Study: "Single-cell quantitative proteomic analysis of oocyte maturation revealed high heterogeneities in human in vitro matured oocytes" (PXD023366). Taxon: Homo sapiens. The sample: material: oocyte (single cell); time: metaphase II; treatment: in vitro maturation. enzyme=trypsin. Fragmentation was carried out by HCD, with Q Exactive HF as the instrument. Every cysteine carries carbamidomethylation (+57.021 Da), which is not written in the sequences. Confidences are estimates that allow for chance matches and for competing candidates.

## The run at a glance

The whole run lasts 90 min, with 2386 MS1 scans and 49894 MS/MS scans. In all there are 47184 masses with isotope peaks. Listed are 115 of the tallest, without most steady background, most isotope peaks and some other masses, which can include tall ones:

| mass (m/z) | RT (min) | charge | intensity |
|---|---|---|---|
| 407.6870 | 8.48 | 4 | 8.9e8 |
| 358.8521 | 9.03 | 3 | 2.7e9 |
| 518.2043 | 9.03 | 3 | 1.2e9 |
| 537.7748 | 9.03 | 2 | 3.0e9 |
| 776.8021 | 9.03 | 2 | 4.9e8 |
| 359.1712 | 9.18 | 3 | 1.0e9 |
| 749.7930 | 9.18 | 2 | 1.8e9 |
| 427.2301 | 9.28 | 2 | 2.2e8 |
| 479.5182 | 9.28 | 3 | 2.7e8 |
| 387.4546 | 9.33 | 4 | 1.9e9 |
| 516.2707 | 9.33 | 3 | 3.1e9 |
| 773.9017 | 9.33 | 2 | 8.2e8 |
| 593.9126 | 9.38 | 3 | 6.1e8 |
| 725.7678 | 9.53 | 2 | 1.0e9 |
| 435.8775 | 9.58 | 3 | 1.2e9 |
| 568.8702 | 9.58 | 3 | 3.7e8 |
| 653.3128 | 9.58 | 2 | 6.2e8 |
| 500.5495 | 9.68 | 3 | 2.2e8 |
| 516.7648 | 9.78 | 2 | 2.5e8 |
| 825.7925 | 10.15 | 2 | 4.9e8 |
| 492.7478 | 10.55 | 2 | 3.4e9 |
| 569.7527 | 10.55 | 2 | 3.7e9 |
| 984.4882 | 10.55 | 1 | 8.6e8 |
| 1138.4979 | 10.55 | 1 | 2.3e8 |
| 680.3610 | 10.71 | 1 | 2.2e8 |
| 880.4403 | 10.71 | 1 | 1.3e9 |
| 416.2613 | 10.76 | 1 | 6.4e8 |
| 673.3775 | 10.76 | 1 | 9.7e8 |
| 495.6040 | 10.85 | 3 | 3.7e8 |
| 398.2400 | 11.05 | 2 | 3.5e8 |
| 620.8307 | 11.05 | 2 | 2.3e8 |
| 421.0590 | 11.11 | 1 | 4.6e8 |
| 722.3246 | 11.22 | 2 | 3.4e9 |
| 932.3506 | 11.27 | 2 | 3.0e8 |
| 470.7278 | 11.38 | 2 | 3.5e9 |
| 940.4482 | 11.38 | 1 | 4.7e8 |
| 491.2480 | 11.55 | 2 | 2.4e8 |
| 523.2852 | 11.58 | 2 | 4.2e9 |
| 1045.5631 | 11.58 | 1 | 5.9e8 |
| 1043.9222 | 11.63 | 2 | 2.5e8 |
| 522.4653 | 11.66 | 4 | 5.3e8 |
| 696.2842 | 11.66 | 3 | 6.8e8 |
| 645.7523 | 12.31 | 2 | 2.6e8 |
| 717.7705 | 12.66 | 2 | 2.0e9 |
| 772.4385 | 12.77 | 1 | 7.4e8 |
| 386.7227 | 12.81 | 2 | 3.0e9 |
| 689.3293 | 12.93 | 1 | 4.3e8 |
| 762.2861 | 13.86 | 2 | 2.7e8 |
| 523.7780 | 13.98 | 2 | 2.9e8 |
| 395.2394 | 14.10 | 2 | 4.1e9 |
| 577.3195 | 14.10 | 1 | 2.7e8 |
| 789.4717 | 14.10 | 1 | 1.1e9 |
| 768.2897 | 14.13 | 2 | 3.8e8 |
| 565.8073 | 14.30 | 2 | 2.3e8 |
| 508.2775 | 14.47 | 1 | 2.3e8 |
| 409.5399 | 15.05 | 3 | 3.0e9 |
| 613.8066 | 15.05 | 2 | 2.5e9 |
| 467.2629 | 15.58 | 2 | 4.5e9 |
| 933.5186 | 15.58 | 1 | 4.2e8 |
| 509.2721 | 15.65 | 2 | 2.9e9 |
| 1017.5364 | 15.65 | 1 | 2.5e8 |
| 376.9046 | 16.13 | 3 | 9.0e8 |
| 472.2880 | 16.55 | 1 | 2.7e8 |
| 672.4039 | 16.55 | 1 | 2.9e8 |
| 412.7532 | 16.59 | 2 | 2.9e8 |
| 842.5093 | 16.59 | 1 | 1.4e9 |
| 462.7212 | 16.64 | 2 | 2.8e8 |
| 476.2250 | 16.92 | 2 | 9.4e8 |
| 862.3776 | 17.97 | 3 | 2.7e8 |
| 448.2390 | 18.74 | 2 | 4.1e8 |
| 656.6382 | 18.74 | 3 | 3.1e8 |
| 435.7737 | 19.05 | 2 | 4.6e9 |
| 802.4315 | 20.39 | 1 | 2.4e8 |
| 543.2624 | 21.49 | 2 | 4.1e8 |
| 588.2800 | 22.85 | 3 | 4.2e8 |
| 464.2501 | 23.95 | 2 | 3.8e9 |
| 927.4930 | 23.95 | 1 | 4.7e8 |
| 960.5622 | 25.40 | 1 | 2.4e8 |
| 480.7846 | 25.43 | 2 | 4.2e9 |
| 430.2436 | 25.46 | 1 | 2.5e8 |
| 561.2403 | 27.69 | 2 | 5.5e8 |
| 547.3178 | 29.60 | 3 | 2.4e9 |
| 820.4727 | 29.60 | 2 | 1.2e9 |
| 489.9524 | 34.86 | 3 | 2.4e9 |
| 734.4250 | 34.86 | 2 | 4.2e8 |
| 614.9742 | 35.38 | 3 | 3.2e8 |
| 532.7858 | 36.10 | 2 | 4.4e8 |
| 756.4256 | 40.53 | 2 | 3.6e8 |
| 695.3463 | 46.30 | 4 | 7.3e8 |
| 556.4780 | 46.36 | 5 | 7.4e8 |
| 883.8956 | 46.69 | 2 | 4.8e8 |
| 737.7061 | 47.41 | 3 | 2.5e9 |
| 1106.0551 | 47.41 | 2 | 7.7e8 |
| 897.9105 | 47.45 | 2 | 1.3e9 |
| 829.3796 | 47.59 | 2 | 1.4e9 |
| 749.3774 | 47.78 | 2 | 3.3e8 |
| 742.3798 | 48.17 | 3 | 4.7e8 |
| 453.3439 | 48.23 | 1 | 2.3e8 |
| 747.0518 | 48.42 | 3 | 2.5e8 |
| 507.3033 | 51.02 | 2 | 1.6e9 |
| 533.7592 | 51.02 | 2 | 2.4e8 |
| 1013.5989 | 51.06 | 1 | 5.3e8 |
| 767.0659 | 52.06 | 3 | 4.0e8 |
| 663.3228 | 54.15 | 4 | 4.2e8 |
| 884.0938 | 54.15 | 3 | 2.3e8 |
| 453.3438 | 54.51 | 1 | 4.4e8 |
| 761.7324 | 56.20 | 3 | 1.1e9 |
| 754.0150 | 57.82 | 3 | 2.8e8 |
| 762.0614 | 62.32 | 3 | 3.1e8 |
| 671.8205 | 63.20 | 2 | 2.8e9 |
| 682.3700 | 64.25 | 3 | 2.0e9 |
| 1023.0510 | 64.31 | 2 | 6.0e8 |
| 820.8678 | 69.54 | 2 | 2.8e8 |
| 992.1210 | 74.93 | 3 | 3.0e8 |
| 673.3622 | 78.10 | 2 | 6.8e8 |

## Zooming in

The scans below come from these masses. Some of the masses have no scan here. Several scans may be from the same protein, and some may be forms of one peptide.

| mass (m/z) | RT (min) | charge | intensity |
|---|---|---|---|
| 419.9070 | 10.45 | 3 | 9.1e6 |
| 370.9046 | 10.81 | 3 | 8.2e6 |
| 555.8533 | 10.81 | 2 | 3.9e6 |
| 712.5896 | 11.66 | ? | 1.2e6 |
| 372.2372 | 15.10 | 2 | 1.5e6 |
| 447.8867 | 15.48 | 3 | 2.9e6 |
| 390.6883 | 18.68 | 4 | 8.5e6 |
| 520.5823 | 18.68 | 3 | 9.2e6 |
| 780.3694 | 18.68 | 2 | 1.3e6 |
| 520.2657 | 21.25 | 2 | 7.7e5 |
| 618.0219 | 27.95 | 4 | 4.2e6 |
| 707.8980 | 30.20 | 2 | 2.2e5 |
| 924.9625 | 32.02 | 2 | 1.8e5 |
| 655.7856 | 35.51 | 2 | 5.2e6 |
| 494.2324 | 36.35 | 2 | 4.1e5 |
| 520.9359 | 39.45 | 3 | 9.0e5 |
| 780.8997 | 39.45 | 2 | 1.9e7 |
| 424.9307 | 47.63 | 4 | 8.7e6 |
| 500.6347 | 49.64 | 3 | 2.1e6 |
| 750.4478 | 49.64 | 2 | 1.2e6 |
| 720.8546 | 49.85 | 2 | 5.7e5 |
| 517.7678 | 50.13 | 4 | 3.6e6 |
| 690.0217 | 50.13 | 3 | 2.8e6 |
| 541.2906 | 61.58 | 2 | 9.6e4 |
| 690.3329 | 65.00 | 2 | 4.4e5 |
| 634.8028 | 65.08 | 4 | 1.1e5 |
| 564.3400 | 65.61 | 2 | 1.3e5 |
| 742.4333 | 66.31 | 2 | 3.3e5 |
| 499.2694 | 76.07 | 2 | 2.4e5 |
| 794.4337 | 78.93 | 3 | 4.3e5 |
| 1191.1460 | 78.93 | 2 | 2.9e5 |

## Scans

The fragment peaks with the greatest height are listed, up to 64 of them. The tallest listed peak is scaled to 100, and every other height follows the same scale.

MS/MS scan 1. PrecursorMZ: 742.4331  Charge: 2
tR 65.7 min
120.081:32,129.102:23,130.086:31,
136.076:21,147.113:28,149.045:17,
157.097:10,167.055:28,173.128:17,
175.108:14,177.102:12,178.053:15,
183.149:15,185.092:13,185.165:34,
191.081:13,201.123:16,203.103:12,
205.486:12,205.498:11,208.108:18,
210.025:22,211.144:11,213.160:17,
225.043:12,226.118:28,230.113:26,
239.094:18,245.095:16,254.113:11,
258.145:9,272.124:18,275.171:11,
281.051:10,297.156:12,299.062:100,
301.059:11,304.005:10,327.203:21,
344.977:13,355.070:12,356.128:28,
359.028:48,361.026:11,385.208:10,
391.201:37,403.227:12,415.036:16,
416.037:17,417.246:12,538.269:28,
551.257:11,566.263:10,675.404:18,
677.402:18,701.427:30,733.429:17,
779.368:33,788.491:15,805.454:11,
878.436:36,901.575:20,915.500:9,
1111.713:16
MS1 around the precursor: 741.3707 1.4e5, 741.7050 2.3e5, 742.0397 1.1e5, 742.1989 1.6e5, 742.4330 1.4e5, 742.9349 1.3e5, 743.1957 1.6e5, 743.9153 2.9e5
Top candidate: QPM(+15.99)PIILSSLLQK
Conf.: 99%
Protein: NACHT, LRR and PYD domains-containing protein 9 (NLRP9, Q7RTR0)
Fragment assignments: y1-NH3 = 130.086; b2 = 226.118; y1 = 147.113; b3-NH3 = 356.128; y1-H2O = 129.102; y8 = 901.575; b2-H2O = 208.108; y6 = 675.404; parent-H2O²⁺ = 733.429; y10 = 1111.713; y7 = 788.491; y2 = 275.171; b5-NH3 = 566.263; y2-NH3 = 258.145

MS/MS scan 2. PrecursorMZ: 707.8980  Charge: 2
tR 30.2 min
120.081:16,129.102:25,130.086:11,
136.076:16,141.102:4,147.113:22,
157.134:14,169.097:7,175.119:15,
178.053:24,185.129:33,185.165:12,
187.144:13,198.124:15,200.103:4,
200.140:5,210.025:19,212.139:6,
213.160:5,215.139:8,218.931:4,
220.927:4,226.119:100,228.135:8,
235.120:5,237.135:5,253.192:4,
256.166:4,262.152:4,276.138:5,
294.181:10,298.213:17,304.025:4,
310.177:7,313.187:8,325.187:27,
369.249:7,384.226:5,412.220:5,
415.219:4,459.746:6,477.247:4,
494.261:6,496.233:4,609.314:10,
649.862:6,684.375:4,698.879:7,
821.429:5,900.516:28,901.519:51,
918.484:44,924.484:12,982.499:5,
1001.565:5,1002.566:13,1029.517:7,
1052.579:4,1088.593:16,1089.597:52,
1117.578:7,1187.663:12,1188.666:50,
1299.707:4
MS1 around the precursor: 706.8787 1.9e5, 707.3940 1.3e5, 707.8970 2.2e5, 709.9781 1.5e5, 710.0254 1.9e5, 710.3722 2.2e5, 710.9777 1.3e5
Top candidate: LALAQPHNFIYK
Conf.: 99%
Protein: F-box/WD repeat-containing protein 12 (FBXW12, Q6X9E4)
Fragment assignments: y7 = 918.484; b2 = 185.129; y1-H2O = 129.102; y1 = 147.113; b3 = 298.213; imm(Y) = 136.076; imm(F) = 120.081; b10-NH3 = 1088.593; a2 = 157.134; y1-NH3 = 130.086; int. PHNFI = 609.314; int. LAQ = 313.187; y2 = 310.177; y8-NH3 = 1029.517; y9 = 1117.578; b4 = 369.249; y7²⁺ = 459.746; y6 = 821.429; int. ALAQ = 384.226; int. ALA = 256.166; int. PHNF = 496.233; y5 = 684.375

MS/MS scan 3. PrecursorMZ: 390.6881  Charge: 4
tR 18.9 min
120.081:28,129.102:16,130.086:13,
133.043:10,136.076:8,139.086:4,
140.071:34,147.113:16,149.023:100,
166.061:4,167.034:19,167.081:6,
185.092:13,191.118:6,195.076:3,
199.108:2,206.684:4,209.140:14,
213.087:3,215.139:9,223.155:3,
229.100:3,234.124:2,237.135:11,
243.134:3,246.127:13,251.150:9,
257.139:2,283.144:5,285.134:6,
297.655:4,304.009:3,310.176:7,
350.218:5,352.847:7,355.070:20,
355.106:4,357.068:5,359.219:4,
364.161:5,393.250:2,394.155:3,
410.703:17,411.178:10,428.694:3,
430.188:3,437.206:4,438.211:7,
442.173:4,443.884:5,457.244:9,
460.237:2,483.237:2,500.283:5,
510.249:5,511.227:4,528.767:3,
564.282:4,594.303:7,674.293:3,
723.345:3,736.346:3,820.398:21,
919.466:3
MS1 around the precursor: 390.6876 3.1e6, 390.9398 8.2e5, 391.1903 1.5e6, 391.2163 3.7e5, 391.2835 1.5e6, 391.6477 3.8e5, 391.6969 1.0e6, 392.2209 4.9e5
Top candidate: ETCLHVPEHFYK
Conf.: 99%
Protein: NACHT, LRR and PYD domains-containing protein 9 (NLRP9, Q7RTR0)
Fragment assignments: imm(F) = 120.081; y6 = 820.398; y6²⁺ = 410.703; y1-H2O = 129.102; y1 = 147.113; y1-NH3 = 130.086; imm(C(cam)) = 133.043; int. CLH = 411.178; y3 = 457.244; imm(Y) = 136.076; y2 = 310.176; y4 = 594.303; y8³⁺ = 352.847; y10³⁺ = 443.884; int. CLHV = 510.249; int. LHV = 350.218; int. PEH = 364.161; int. PEHF = 511.227; y4²⁺ = 297.655; b2-H2O = 213.087; y5 = 723.345; int. PEHFY = 674.293; y8²⁺ = 528.767; y7 = 919.466; y7²⁺ = 460.237

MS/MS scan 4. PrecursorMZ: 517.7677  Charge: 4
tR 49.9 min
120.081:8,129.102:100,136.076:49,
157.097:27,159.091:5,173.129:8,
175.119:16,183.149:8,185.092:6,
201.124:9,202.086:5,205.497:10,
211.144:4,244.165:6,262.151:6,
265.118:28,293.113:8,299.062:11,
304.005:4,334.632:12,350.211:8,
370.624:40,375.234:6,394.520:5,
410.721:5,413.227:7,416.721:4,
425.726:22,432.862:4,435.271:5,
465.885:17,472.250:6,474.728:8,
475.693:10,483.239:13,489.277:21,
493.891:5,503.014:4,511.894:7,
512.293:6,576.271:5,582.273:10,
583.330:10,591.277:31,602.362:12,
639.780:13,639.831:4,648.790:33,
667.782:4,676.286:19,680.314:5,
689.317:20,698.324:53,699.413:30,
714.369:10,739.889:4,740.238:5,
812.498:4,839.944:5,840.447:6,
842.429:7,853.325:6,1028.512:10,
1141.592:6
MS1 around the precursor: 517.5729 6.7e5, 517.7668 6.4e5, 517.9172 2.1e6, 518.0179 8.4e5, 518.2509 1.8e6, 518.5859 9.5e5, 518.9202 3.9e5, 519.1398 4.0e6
Top candidate: YEPSITVHLWQMAVHTR
Conf.: 99%
Protein: T-cell leukemia/lymphoma protein 1B (TCL1B, O95988)
Fragment assignments: imm(Y) = 136.076; a2 = 265.118; y1 = 175.119; y6 = 714.369; y5 = 583.330; y8 = 1028.512; b2 = 293.113; y7 = 842.429; y3 = 413.227; y4 = 512.293; y14²⁺+i = 840.447; y9 = 1141.592; imm(W) = 159.091; y14²⁺ = 839.944; y10²⁺ = 639.831; y12²⁺ = 739.889

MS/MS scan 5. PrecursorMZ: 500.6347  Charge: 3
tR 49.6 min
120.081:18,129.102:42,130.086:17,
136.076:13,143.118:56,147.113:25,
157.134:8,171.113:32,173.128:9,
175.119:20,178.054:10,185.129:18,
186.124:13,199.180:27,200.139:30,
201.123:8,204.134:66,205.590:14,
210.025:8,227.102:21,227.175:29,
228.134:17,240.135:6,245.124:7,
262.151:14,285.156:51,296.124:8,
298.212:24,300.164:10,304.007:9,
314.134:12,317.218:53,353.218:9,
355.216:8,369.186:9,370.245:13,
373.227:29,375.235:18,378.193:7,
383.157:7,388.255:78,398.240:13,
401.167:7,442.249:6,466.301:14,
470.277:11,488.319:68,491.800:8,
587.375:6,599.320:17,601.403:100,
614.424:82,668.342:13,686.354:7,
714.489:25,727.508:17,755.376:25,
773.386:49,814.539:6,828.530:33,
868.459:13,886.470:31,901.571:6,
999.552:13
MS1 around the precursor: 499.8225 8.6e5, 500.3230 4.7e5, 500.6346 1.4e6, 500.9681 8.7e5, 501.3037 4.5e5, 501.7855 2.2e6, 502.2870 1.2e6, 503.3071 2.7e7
Top candidate: KMLPESSLLIALGK
Conf.: 99%
Protein: NACHT, LRR and PYD domains-containing protein 9 (NLRP9, Q7RTR0)
Fragment assignments: y6 = 614.424; y4 = 388.255; y2 = 204.134; y3 = 317.218; b7 = 773.386; y1-H2O = 129.102; b8 = 886.470; b3 = 373.227; int. LL = 227.175; int. LL-CO = 199.180; b7-H2O = 755.376; y1 = 147.113; int. LIA = 298.212; int. PE = 227.102; int. IA = 185.129; y7 = 727.508; y1-NH3 = 130.086; b5 = 599.320; y2-H2O = 186.124; y4-H2O = 370.245; b6-H2O = 668.342; b8-H2O = 868.459; b9 = 999.552; int. PES = 314.134; b4 = 470.277; b5²⁺ = 300.164; int. SL-CO = 173.128; int. IA-CO = 157.134; b3-H2O = 355.216; int. SL = 201.123; int. PES-H2O = 296.124; int. PESS = 401.167; b6 = 686.354; b7-H2O²⁺ = 378.193; y9 = 901.571; y8 = 814.539
Likely interfering peptide: GLNIILISR, 2+, precursor 499.82. Ions: b2 = 171.113; y1 = 175.119; y2 = 262.151; b3 = 285.156; y3 = 375.235; b4 = 398.240; y4 = 488.319; y5 = 601.403; y6 = 714.489; y7 = 828.530

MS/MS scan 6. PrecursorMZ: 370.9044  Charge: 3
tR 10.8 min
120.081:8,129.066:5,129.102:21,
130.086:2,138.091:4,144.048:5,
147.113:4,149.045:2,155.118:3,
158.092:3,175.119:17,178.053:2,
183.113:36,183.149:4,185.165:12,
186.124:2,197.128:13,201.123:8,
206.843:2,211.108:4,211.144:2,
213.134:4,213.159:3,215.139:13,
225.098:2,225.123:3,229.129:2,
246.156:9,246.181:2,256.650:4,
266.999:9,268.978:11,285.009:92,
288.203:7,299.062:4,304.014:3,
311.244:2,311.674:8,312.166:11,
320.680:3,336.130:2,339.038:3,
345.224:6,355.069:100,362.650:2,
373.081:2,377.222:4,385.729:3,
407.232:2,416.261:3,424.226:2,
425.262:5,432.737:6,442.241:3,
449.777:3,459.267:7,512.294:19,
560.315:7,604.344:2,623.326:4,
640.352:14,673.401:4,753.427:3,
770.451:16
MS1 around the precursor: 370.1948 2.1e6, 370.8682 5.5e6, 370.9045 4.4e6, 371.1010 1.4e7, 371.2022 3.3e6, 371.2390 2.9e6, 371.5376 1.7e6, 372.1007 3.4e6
Top candidate: LVKPLTNVAR
Conf.: 99%
Protein: Bone morphogenetic protein 15 (BMP15, O95972)
Fragment assignments: y1 = 175.119; y7 = 770.451; a2 = 185.165; y2 = 246.156; y4 = 459.267; y5 = 560.315; y3 = 345.224; y6 = 673.401; y1-NH3 = 158.092; y7-NH3 = 753.427; y8²⁺ = 449.777; y4-NH3 = 442.241; y7²⁺ = 385.729; b2 = 213.159; y2-NH3 = 229.129; b4-NH3²⁺ = 211.144

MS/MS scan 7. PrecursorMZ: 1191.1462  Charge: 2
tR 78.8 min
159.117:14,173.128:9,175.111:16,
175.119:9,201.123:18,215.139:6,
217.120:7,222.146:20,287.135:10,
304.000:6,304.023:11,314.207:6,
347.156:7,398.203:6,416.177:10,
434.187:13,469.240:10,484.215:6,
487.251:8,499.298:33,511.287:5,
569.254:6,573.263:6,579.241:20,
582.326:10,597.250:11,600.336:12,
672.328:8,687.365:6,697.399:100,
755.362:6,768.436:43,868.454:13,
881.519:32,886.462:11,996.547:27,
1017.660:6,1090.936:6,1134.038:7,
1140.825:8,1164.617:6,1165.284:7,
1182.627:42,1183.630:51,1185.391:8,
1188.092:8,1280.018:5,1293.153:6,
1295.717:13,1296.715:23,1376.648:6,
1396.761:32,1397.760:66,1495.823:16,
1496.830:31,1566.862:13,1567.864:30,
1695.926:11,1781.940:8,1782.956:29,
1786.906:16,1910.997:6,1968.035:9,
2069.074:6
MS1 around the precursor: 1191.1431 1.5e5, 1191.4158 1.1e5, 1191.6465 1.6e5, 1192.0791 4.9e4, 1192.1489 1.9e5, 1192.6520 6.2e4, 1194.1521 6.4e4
Top candidate: SLITGGASQAVTLWDLAPTPQVR
Conf.: 99%
Protein: Transducin-like enhancer protein 7 (TLE7, A0A1W2PR48)
Fragment assignments: y6 = 697.399; y10+i = 1183.630; y7 = 768.436; y10 = 1182.627; y4 = 499.298; y8 = 881.519; y12 = 1396.761; y9 = 996.547; b2 = 201.123; y13 = 1495.823; y11 = 1295.717; b10-H2O = 868.454; y14 = 1566.862; b7 = 600.336; b10 = 886.462; int. ASQ = 287.135; b7-H2O = 582.326; a2 = 173.128; y1 = 175.119; b18 = 1781.940; b8 = 687.365; b3 = 314.207; int. IT = 215.139; y10-H2O = 1164.617; b6-H2O = 511.287

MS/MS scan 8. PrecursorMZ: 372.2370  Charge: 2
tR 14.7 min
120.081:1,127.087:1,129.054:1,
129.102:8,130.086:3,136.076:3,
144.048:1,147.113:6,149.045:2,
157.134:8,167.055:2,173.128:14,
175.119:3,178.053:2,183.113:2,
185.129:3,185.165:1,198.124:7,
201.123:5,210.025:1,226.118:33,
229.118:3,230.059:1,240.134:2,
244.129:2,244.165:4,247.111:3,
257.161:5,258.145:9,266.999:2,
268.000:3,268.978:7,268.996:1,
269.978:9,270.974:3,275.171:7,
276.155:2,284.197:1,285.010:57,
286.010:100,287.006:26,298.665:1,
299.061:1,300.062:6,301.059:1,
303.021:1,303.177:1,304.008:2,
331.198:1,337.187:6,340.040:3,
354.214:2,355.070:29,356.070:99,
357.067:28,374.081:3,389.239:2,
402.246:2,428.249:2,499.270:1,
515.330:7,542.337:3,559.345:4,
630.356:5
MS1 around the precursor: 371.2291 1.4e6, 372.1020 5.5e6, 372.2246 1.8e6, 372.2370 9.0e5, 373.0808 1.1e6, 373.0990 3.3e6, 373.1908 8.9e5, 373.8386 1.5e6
Top candidate: ALAVLEK
Conf.: 85%
Protein: Rho GTPase-activating protein 17 (ARHGAP17, Q68EM7)
Fragment assignments: y2-H2O = 258.145; a2 = 157.134; y1-H2O = 129.102; y1 = 147.113; y5 = 559.345; y1-NH3 = 130.086; b2 = 185.129; y3 = 389.239; y2 = 276.155

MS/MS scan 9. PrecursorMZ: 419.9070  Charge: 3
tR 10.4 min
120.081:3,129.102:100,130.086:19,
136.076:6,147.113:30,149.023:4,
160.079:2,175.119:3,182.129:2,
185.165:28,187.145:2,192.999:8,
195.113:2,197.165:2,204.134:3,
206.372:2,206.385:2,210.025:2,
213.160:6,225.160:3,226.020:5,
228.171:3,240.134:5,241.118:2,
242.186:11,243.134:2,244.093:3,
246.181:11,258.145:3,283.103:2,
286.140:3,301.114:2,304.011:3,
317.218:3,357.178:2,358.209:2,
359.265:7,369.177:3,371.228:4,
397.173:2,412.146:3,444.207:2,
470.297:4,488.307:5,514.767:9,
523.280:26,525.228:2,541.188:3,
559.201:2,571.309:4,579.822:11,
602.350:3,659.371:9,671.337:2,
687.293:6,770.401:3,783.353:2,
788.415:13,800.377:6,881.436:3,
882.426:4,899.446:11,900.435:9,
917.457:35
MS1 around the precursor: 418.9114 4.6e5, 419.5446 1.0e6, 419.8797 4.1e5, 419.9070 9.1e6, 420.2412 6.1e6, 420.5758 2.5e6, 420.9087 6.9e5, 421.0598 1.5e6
Top candidate: VLKEEGNELVK
Conf.: 99%
Protein: Mitochondrial import receptor subunit TOM34 (TOMM34, Q15785)
Fragment assignments: y1-H2O = 129.102; y8 = 917.457; y1 = 147.113; a2 = 185.165; y9²⁺ = 523.280; y1-NH3 = 130.086; y7 = 788.415; b8 = 899.446; int. LK = 242.186; y10²⁺ = 579.822; y2 = 246.181; y9-NH3²⁺ = 514.767; y6 = 659.371; y8-NH3 = 900.435; y3 = 359.265; b2 = 213.160; y4 = 488.307; int. KE-H2O = 240.134; b4 = 470.297; y10-NH3²⁺ = 571.309; int. LKE = 371.228; b8-NH3 = 882.426; b7 = 770.401; y5 = 602.350; b8-H2O = 881.436; y2-H2O = 228.171; int. NE = 244.093; int. KE = 258.145; int. NEL = 357.178; int. EGN = 301.114; int. EL = 243.134; int. KEEG = 444.207; int. EGN-H2O = 283.103

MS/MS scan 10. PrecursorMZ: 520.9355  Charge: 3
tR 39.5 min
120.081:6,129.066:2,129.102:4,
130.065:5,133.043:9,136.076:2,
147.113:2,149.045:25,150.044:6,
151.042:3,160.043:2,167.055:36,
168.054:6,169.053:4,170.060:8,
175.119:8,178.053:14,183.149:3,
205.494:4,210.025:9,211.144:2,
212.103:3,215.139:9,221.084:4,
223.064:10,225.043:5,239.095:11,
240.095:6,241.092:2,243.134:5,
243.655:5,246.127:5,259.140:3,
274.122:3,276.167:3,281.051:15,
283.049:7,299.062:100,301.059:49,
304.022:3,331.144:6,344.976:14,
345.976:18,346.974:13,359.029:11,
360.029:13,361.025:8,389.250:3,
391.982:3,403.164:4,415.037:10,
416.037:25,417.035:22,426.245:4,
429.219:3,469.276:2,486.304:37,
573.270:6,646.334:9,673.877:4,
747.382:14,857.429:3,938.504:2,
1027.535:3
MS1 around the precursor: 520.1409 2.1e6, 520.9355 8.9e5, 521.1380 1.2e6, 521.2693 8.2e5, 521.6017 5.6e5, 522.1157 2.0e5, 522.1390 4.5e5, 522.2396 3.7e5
Top candidate: LECLGLQTCPITR
Conf.: 99%
Protein: NACHT, LRR and PYD domains-containing protein 9 (NLRP9, Q7RTR0)
Fragment assignments: y4 = 486.304; y6 = 747.382; imm(C(cam)) = 133.043; y5 = 646.334; a2 = 215.139; y1 = 175.119; b5 = 573.270; b2 = 243.134; y4²⁺ = 243.655; b3 = 403.164; y7-H2O²⁺ = 429.219; y2 = 276.167; y7-H2O = 857.429; y9-H2O = 1027.535; y3 = 389.250; y2-NH3 = 259.140; y4-NH3 = 469.276

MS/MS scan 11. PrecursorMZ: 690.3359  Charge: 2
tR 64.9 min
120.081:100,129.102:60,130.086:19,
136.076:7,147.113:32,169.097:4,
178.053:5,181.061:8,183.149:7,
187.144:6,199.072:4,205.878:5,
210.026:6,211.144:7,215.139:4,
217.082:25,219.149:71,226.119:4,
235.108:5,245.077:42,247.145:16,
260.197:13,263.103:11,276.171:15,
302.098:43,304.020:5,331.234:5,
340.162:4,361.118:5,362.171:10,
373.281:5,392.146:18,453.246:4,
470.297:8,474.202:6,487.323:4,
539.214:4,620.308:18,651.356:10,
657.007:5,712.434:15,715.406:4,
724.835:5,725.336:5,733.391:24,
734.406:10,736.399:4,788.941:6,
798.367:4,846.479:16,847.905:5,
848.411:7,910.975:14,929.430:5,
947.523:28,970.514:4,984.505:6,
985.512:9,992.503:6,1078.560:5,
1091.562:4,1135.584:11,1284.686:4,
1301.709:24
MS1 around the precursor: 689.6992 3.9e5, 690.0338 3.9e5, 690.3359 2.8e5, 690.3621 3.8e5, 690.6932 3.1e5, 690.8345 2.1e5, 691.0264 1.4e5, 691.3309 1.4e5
Top candidate: DEGMTLLCEALK
Conf.: 90%
Protein: NACHT, LRR and PYD domains-containing protein 9 (NLRP9, Q7RTR0)
Fragment assignments: y1-H2O = 129.102; b3 = 302.098; b2 = 245.077; y1 = 147.113; y8 = 947.523; a2 = 217.082; y6 = 733.391; y1-NH3 = 130.086; y5 = 620.308; y7 = 846.479; y2 = 260.197; y10 = 1135.584; int. LCEA = 474.202; y3 = 331.234; int. CEA = 361.118; y9 = 1078.560

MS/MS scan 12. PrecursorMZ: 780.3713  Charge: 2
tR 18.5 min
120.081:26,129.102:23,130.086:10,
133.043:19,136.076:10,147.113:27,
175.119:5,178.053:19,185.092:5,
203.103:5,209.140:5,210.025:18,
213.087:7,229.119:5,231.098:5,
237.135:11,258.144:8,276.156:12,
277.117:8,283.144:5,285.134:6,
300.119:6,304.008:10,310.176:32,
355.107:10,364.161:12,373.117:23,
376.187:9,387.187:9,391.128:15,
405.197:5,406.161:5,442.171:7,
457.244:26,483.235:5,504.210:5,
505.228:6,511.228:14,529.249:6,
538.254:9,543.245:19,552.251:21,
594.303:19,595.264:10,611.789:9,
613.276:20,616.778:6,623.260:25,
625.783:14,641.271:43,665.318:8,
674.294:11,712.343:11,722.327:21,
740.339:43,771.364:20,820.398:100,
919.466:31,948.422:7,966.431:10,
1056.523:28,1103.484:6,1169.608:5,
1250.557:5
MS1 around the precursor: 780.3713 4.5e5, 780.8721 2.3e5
Same neutral mass as scan 3, at another charge and at about the same time. Shared peaks include that scan's y1, y2, y3, y4, y6 and y7.
Top candidate: ETCLHVPEHFYK
Conf.: 99%
Protein: NACHT, LRR and PYD domains-containing protein 9 (NLRP9, Q7RTR0)
Fragment assignments: y6 = 820.398; b6 = 740.339; b5 = 641.271; y2 = 310.176; y7 = 919.466; y8 = 1056.523; y1 = 147.113; imm(F) = 120.081; y3 = 457.244; b5-H2O = 623.260; b3-H2O = 373.117; y1-H2O = 129.102; b6-H2O = 722.327; b9²⁺ = 552.251; parent-H2O²⁺ = 771.364; a5 = 613.276; imm(C(cam)) = 133.043; y4 = 594.303; b9-H2O²⁺ = 543.245; b3 = 391.128; int. PEHF = 511.228; b10²⁺ = 625.783; int. PEH = 364.161; int. HV = 237.135; int. PEHFY = 674.294; a6 = 712.343; y1-NH3 = 130.086; b8 = 966.431; imm(Y) = 136.076; y10²⁺ = 665.318; b2-H2O = 213.087; b8-H2O = 948.422; int. HF = 285.134; b9 = 1103.484; b10-H2O²⁺ = 616.778; int. HV-CO = 209.140; a2 = 203.103; y9 = 1169.608; b2 = 231.098; b10 = 1250.557; b4 = 504.210

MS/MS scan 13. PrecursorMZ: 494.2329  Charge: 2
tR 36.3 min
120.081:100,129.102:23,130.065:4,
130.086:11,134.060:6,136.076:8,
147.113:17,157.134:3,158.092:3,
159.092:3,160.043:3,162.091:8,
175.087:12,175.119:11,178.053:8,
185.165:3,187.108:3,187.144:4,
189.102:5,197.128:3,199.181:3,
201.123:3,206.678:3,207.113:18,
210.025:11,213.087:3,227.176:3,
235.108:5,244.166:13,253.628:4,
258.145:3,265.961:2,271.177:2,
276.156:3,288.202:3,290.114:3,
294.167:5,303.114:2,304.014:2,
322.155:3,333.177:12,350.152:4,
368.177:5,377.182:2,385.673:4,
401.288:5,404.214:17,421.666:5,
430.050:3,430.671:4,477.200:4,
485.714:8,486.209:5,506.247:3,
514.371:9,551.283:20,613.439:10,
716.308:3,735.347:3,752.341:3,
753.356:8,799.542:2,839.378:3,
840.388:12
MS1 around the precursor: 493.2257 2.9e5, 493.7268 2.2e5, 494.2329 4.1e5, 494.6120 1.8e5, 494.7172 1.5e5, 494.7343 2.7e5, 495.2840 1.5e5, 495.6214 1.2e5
Top candidate: FSAMFQEK
Conf.: 99%
Protein: Apoptosis-stimulating of p53 protein 1 (PPP1R13B, Q96KQ4)
Fragment assignments: imm(F) = 120.081; y1-H2O = 129.102; y4 = 551.283; a2 = 207.113; y3 = 404.214; y1 = 147.113; y7 = 840.388; y1-NH3 = 130.086; y6 = 753.356; b2 = 235.108; y6-H2O²⁺ = 368.177; int. AMF = 350.152; y2-H2O = 258.145; y2 = 276.156; y6-H2O = 735.347; y6²⁺ = 377.182

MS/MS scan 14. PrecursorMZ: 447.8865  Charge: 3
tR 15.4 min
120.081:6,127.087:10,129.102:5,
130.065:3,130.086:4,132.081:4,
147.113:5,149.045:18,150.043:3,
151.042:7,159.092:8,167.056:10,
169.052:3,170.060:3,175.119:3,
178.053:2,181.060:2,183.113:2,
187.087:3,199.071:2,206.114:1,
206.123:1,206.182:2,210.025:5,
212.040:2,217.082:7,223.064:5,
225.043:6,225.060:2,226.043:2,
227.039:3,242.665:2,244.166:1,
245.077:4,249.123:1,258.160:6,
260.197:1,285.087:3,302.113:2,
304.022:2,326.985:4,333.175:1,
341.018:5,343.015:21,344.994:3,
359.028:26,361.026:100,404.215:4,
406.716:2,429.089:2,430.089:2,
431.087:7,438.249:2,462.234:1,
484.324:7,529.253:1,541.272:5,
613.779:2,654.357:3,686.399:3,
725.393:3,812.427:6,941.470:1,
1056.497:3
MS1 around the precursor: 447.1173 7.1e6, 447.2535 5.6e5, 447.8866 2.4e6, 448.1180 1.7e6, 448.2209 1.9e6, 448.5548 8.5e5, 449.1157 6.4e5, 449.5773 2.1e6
Top candidate: VWDESALHAGEK
Conf.: 90%
Protein: Transducin-like enhancer protein 7 (TLE7, A0A1W2PR48)
Fragment assignments: imm(W) = 159.092; y8 = 812.427; a2 = 258.160; y5 = 541.272; y1 = 147.113; y1-H2O = 129.102; y4 = 404.215; y1-NH3 = 130.086; y6 = 654.357; y10 = 1056.497; y7 = 725.393; y8²⁺ = 406.716; y9 = 941.470; y3 = 333.175; y9-H2O²⁺ = 462.234

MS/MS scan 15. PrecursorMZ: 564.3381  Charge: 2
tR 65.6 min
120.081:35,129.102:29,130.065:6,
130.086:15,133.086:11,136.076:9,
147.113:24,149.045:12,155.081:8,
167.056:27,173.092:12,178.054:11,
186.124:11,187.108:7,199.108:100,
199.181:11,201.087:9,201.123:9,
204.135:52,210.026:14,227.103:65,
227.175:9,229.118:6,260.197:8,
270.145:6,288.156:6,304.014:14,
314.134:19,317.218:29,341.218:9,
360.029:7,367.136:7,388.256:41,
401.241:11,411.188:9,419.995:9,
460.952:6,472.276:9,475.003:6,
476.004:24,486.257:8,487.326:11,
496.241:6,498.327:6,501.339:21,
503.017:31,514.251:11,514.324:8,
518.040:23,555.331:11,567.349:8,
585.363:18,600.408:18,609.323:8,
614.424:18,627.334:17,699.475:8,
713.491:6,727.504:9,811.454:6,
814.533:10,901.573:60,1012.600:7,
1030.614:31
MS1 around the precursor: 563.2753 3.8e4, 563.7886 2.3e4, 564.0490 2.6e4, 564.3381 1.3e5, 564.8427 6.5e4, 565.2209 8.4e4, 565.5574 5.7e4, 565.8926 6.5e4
Relative to scan 5, the neutral mass is about 372.22 Da lighter. Shared peaks include that scan's y1, y2, y3, y4, y6, y7, y8 and y9. Moved by the same mass: scan 5's b5 to 227.103 (b2 here), b6 to 314.134 (b3 here), b8 to 514.251 (b5 here), b9 to 627.334 (b6 here).
Top candidate: PESSLLIALGK
Conf.: 99%
Protein: NACHT, LRR and PYD domains-containing protein 9 (NLRP9, Q7RTR0)
Fragment assignments: a2 = 199.108; b2 = 227.103; y9 = 901.573; y2 = 204.135; y4 = 388.256; y10 = 1030.614; y3 = 317.218; y1-H2O = 129.102; y1 = 147.113; y5 = 501.339; b3 = 314.134; y6 = 614.424; b6 = 627.334; y1-NH3 = 130.086; y2-H2O = 186.124; int. LL-CO = 199.181; int. SSLL = 401.241; b5 = 514.251; parent-H2O²⁺ = 555.331; y8 = 814.533; int. SL = 201.123; y7 = 727.504; int. LL = 227.175; a5 = 486.257; b6-H2O = 609.323; y10-H2O = 1012.600; y2-NH3 = 187.108; int. SSL-H2O = 270.145; int. SSL = 288.156; b5-H2O = 496.241; b8 = 811.454

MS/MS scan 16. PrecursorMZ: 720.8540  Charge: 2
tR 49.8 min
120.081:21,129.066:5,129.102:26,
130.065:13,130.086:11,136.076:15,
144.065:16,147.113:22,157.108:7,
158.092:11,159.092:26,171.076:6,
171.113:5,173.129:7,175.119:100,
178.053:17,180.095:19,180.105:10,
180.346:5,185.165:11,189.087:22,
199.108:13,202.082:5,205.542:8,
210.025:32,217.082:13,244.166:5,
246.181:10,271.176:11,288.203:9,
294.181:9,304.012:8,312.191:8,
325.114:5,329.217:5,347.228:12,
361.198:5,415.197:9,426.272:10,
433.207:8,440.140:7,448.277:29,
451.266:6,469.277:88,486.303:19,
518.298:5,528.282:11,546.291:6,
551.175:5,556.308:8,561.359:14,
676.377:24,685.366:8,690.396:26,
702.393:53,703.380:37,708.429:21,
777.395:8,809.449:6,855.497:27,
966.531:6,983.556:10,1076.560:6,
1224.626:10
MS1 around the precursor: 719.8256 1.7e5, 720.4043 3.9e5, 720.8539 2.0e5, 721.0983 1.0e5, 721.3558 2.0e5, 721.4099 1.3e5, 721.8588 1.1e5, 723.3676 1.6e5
Top candidate: DTN(-17.03)GSQFFITTVK
Conf.: 70%
Protein: Peptidyl-prolyl cis-trans isomerase B (PPIB, P23284), if the peptide is right
Fragment assignments: y4 = 448.277; y7 = 855.497; y1-H2O = 129.102; y1 = 147.113; a2 = 189.087; y6 = 708.429; imm(F) = 120.081; y5 = 561.359; b2 = 217.082; y3 = 347.228; y1-NH3 = 130.086; y11 = 1224.626; y2 = 246.181; y8 = 983.556; b5-H2O = 440.140; y8-NH3 = 966.531; y3-H2O = 329.217

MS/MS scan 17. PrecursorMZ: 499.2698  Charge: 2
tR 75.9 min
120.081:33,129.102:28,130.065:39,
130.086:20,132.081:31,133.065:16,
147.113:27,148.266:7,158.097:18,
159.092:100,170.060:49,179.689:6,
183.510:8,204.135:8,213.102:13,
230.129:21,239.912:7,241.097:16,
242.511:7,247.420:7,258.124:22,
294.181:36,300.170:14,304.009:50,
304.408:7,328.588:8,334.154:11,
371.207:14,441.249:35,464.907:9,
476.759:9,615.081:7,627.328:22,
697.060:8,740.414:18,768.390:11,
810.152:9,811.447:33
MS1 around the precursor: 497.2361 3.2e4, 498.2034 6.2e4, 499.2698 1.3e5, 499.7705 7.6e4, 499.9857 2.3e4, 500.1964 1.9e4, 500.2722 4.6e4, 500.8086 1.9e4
Top candidate: WALWFFK
Conf.: 99%
Protein: Eukaryotic translation initiation factor 4E type 1B (EIF4E1B, A6NMX2) (or a close relative)
Fragment assignments: imm(W) = 159.092; y2 = 294.181; y3 = 441.249; imm(F) = 120.081; y6 = 811.447; y1-H2O = 129.102; y1 = 147.113; b2 = 258.124; y4 = 627.328; a2 = 230.129; y1-NH3 = 130.086; y5 = 740.414; int. LW = 300.170; b3 = 371.207; int. WF = 334.154

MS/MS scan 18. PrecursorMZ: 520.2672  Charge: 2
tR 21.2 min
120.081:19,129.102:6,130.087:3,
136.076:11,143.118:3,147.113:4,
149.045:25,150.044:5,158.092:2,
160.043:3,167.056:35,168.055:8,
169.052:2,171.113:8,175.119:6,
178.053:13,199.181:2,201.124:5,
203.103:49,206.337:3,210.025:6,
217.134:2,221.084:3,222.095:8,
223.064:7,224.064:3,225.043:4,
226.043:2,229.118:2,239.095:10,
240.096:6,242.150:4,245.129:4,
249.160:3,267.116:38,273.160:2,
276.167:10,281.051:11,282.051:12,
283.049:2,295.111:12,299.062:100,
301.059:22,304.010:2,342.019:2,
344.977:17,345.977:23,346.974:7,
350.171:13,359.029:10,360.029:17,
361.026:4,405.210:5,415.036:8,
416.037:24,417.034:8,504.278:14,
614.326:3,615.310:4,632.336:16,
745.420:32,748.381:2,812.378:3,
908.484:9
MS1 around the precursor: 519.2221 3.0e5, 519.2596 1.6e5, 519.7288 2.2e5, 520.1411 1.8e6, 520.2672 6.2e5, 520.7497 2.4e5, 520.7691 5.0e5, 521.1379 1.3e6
Top candidate: MYLQVETR
Conf.: 99%
Protein: Cytochrome b-245 chaperone 1 (CYBC1, Q9BQA9)
Fragment assignments: a2 = 267.116; y6 = 745.420; y5 = 632.336; y4 = 504.278; b2 = 295.111; imm(Y) = 136.076; y2 = 276.167; y7 = 908.484; y1 = 175.119; y3 = 405.210; y5-NH3 = 615.310; y5-H2O = 614.326; y1-NH3 = 158.092

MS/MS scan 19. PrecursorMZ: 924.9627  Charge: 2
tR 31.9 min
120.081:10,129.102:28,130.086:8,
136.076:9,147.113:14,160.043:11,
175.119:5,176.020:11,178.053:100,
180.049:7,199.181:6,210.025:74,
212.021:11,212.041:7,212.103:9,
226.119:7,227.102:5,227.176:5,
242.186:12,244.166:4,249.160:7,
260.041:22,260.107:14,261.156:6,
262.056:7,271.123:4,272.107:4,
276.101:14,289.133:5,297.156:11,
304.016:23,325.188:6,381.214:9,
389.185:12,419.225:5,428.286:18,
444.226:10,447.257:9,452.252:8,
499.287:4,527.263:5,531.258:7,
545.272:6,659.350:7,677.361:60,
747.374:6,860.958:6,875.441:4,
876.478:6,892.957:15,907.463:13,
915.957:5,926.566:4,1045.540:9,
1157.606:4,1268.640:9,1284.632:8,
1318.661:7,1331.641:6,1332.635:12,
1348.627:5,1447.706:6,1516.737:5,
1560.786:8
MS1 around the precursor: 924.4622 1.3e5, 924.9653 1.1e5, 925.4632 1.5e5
Top candidate: CKLECLGLQTCPITR
Conf.: 90%
Protein: NACHT, LRR and PYD domains-containing protein 9 (NLRP9, Q7RTR0)
Fragment assignments: y9 = 1045.540; y13 = 1560.786; b4 = 531.258; y11 = 1318.661; y12 = 1447.706; parent-H2O²⁺ = 915.957; y1 = 175.119; b2 = 289.133; y7 = 875.441; b2-NH3 = 272.107; b2-H2O = 271.123

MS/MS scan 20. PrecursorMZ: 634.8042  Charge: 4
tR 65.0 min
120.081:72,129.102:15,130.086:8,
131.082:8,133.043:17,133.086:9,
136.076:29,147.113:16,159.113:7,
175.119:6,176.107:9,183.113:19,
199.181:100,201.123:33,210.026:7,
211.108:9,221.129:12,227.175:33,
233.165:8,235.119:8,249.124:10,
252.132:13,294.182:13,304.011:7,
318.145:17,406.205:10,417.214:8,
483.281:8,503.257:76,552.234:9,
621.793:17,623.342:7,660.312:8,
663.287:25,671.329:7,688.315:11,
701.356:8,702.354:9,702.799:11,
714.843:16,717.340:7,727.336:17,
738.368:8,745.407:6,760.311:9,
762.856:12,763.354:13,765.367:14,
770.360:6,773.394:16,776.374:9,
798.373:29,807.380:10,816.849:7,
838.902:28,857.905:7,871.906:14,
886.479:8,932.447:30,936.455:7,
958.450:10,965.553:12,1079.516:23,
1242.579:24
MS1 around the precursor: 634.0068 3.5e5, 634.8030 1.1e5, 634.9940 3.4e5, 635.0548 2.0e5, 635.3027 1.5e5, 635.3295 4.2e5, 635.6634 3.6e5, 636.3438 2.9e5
Top candidate: EVGTPHGIILDSVDAAFICPGSSR with a potassium ion in place of a proton (+37.956 Da); the site is not settled
Conf.: 40%
Protein: Hemopexin (HPX, P02790), if the peptide is right
Fragment assignments: y5 = 503.257; imm(F) = 120.081; a2 = 201.123; b16-H2O²⁺ = 798.373; y6 = 663.287; b14-H2O²⁺ = 727.336; imm(C(cam)) = 133.043; b8-H2O = 773.394; b17-H2O²⁺ = 871.906; b15-H2O²⁺+i = 763.354; y5²⁺ = 252.132; b15-H2O²⁺ = 762.856; y13²⁺ = 702.799; y4 = 406.205; b16²⁺ = 807.380; y18²⁺ = 958.450; y7 = 776.374; y14²⁺ = 760.311; b2-H2O = 211.108; b7-H2O = 660.312; b9-H2O = 886.479; y20³⁺ = 717.340; y15²⁺ = 816.849; y1 = 175.119

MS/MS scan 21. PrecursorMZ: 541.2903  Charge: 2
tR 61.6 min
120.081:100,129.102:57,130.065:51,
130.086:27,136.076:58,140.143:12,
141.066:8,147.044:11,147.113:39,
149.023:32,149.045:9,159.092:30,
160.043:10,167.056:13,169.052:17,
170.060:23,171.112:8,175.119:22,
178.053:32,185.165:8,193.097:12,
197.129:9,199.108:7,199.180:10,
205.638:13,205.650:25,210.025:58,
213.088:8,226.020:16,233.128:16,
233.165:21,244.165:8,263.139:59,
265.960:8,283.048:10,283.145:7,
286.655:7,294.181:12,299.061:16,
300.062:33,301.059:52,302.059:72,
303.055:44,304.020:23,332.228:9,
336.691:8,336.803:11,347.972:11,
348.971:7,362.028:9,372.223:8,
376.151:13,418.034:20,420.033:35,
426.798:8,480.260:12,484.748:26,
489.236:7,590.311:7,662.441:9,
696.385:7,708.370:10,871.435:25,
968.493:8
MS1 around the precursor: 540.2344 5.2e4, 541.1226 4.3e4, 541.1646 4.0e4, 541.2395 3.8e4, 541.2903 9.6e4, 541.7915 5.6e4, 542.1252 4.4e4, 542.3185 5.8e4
Top candidate: LPYDLWFK
Conf.: 99%
Protein: TBC1 domain family member 7 (TBC1D7, Q9P0N9)
Fragment assignments: imm(F) = 120.081; imm(Y) = 136.076; y1-H2O = 129.102; y1 = 147.113; imm(W) = 159.092; y1-NH3 = 130.086; y7²⁺ = 484.748; y6 = 871.435; int. PYD = 376.151; y2 = 294.181; y3 = 480.260; y5 = 708.370; y7 = 968.493; b4 = 489.236

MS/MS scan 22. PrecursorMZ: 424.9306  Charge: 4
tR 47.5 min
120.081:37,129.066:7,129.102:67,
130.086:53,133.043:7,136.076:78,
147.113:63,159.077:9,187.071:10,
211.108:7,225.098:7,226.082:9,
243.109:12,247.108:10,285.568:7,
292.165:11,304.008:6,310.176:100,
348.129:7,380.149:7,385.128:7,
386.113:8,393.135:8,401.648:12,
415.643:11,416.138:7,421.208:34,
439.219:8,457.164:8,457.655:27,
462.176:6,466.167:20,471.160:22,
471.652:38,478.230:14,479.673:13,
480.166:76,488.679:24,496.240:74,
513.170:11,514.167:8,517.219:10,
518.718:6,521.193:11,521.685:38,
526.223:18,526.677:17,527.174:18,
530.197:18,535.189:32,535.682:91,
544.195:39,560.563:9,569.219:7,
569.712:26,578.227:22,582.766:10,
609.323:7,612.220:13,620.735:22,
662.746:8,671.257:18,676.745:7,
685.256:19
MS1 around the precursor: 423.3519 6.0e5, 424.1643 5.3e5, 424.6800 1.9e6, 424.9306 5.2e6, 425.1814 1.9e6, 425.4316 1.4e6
Top candidate: unassigned

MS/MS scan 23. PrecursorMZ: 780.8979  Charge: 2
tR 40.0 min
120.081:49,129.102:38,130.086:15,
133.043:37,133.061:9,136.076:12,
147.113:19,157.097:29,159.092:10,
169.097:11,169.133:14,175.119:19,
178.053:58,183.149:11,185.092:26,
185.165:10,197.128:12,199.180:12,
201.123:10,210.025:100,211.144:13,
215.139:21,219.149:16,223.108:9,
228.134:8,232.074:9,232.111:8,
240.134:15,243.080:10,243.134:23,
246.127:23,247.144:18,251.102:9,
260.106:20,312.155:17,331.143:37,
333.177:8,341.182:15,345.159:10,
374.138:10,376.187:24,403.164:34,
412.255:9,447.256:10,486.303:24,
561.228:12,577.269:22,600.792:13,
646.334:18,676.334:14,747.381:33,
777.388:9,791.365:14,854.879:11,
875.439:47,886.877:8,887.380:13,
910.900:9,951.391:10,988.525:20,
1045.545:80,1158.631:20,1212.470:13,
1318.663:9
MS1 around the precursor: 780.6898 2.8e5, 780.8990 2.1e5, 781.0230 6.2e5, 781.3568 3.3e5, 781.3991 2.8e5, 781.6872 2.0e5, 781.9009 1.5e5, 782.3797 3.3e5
Same neutral mass as scan 10, in a different charge state. Recurring here: scan 10's b2, b3, y1, y4, y5 and y6.
Top candidate: LECLGLQTCPITR
Conf.: 99%
Protein: NACHT, LRR and PYD domains-containing protein 9 (NLRP9, Q7RTR0)
Fragment assignments: y9 = 1045.545; y7 = 875.439; int. CLG = 331.143; imm(C(cam)) = 133.043; b3 = 403.164; y6 = 747.381; y4 = 486.303; b2 = 243.134; a2 = 215.139; y8 = 988.525; y10 = 1158.631; y1 = 175.119; y5 = 646.334; int. LGLQ = 412.255; y11 = 1318.663
Likely interfering peptide: VFEVPEM(+15.99)SPVTCCDVSSNNR, 3+, precursor 781.68. Ions: b2 = 247.144; b3 = 376.187; y5 = 577.269; y6 = 676.334; y7 = 791.365; y8 = 951.391; y10 = 1212.470

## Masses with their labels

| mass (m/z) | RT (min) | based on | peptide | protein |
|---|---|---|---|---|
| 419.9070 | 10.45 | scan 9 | VLKEEGNELVK | TOMM34 |
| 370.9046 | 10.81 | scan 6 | LVKPLTNVAR | BMP15 |
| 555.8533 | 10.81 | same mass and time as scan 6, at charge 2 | LVKPLTNVAR | BMP15 |
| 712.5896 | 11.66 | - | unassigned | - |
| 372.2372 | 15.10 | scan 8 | ALAVLEK | ARHGAP17 |
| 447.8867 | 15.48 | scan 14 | VWDESALHAGEK | TLE7 |
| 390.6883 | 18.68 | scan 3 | ETCLHVPEHFYK | NLRP9 |
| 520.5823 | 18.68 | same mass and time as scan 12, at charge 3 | ETCLHVPEHFYK | NLRP9 |
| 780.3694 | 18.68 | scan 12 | ETCLHVPEHFYK | NLRP9 |
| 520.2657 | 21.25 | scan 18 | MYLQVETR | CYBC1 |
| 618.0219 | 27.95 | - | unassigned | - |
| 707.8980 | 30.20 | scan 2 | LALAQPHNFIYK | FBXW12 |
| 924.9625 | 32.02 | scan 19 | CKLECLGLQTCPITR | NLRP9 |
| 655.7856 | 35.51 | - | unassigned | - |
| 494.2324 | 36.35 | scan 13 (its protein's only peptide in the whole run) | FSAMFQEK | PPP1R13B (rests on one peptide) |
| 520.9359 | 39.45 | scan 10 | LECLGLQTCPITR | NLRP9 |
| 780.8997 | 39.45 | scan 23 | LECLGLQTCPITR | NLRP9 |
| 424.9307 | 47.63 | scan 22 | unassigned | - |
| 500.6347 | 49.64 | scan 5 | KMLPESSLLIALGK | NLRP9 |
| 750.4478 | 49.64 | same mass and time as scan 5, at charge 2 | KMLPESSLLIALGK | NLRP9 |
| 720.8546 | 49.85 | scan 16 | DTN(-17.03)GSQFFITTVK (uncertain) | PPIB, if the peptide is right |
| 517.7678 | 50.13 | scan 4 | YEPSITVHLWQMAVHTR | TCL1B |
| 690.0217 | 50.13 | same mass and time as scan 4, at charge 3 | YEPSITVHLWQMAVHTR | TCL1B |
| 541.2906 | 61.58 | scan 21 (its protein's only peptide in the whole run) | LPYDLWFK | TBC1D7 (rests on one peptide) |
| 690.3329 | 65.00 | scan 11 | DEGMTLLCEALK | NLRP9 |
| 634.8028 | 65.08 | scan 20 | EVGTPHGIILDSVDAAFICPGSSR plus a potassium ion in place of a proton (+37.956 Da), site not determined (only a guess) | HPX, if the peptide is right |
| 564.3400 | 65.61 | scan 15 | PESSLLIALGK | NLRP9 |
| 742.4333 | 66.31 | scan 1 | QPM(+15.99)PIILSSLLQK | NLRP9 |
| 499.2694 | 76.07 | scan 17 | WALWFFK | EIF4E1B (or a close relative) |
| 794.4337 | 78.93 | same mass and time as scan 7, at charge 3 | SLITGGASQAVTLWDLAPTPQVR | TLE7 |
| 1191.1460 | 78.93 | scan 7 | SLITGGASQAVTLWDLAPTPQVR | TLE7 |

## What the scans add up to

- Scans 1, 3, 5, 10, 11, 12, 15, 19 and 23: 7 peptides of NACHT, LRR and PYD domains-containing protein 9 (NLRP9, Q7RTR0). These scans cover residues 114-125, 251-277, 756-767 and 885-899 of its 991 residues.
- Scans 7 and 14: 2 peptides of Transducin-like enhancer protein 7 (TLE7, A0A1W2PR48). These scans cover residues 183-194 and 220-242 of its 441 residues.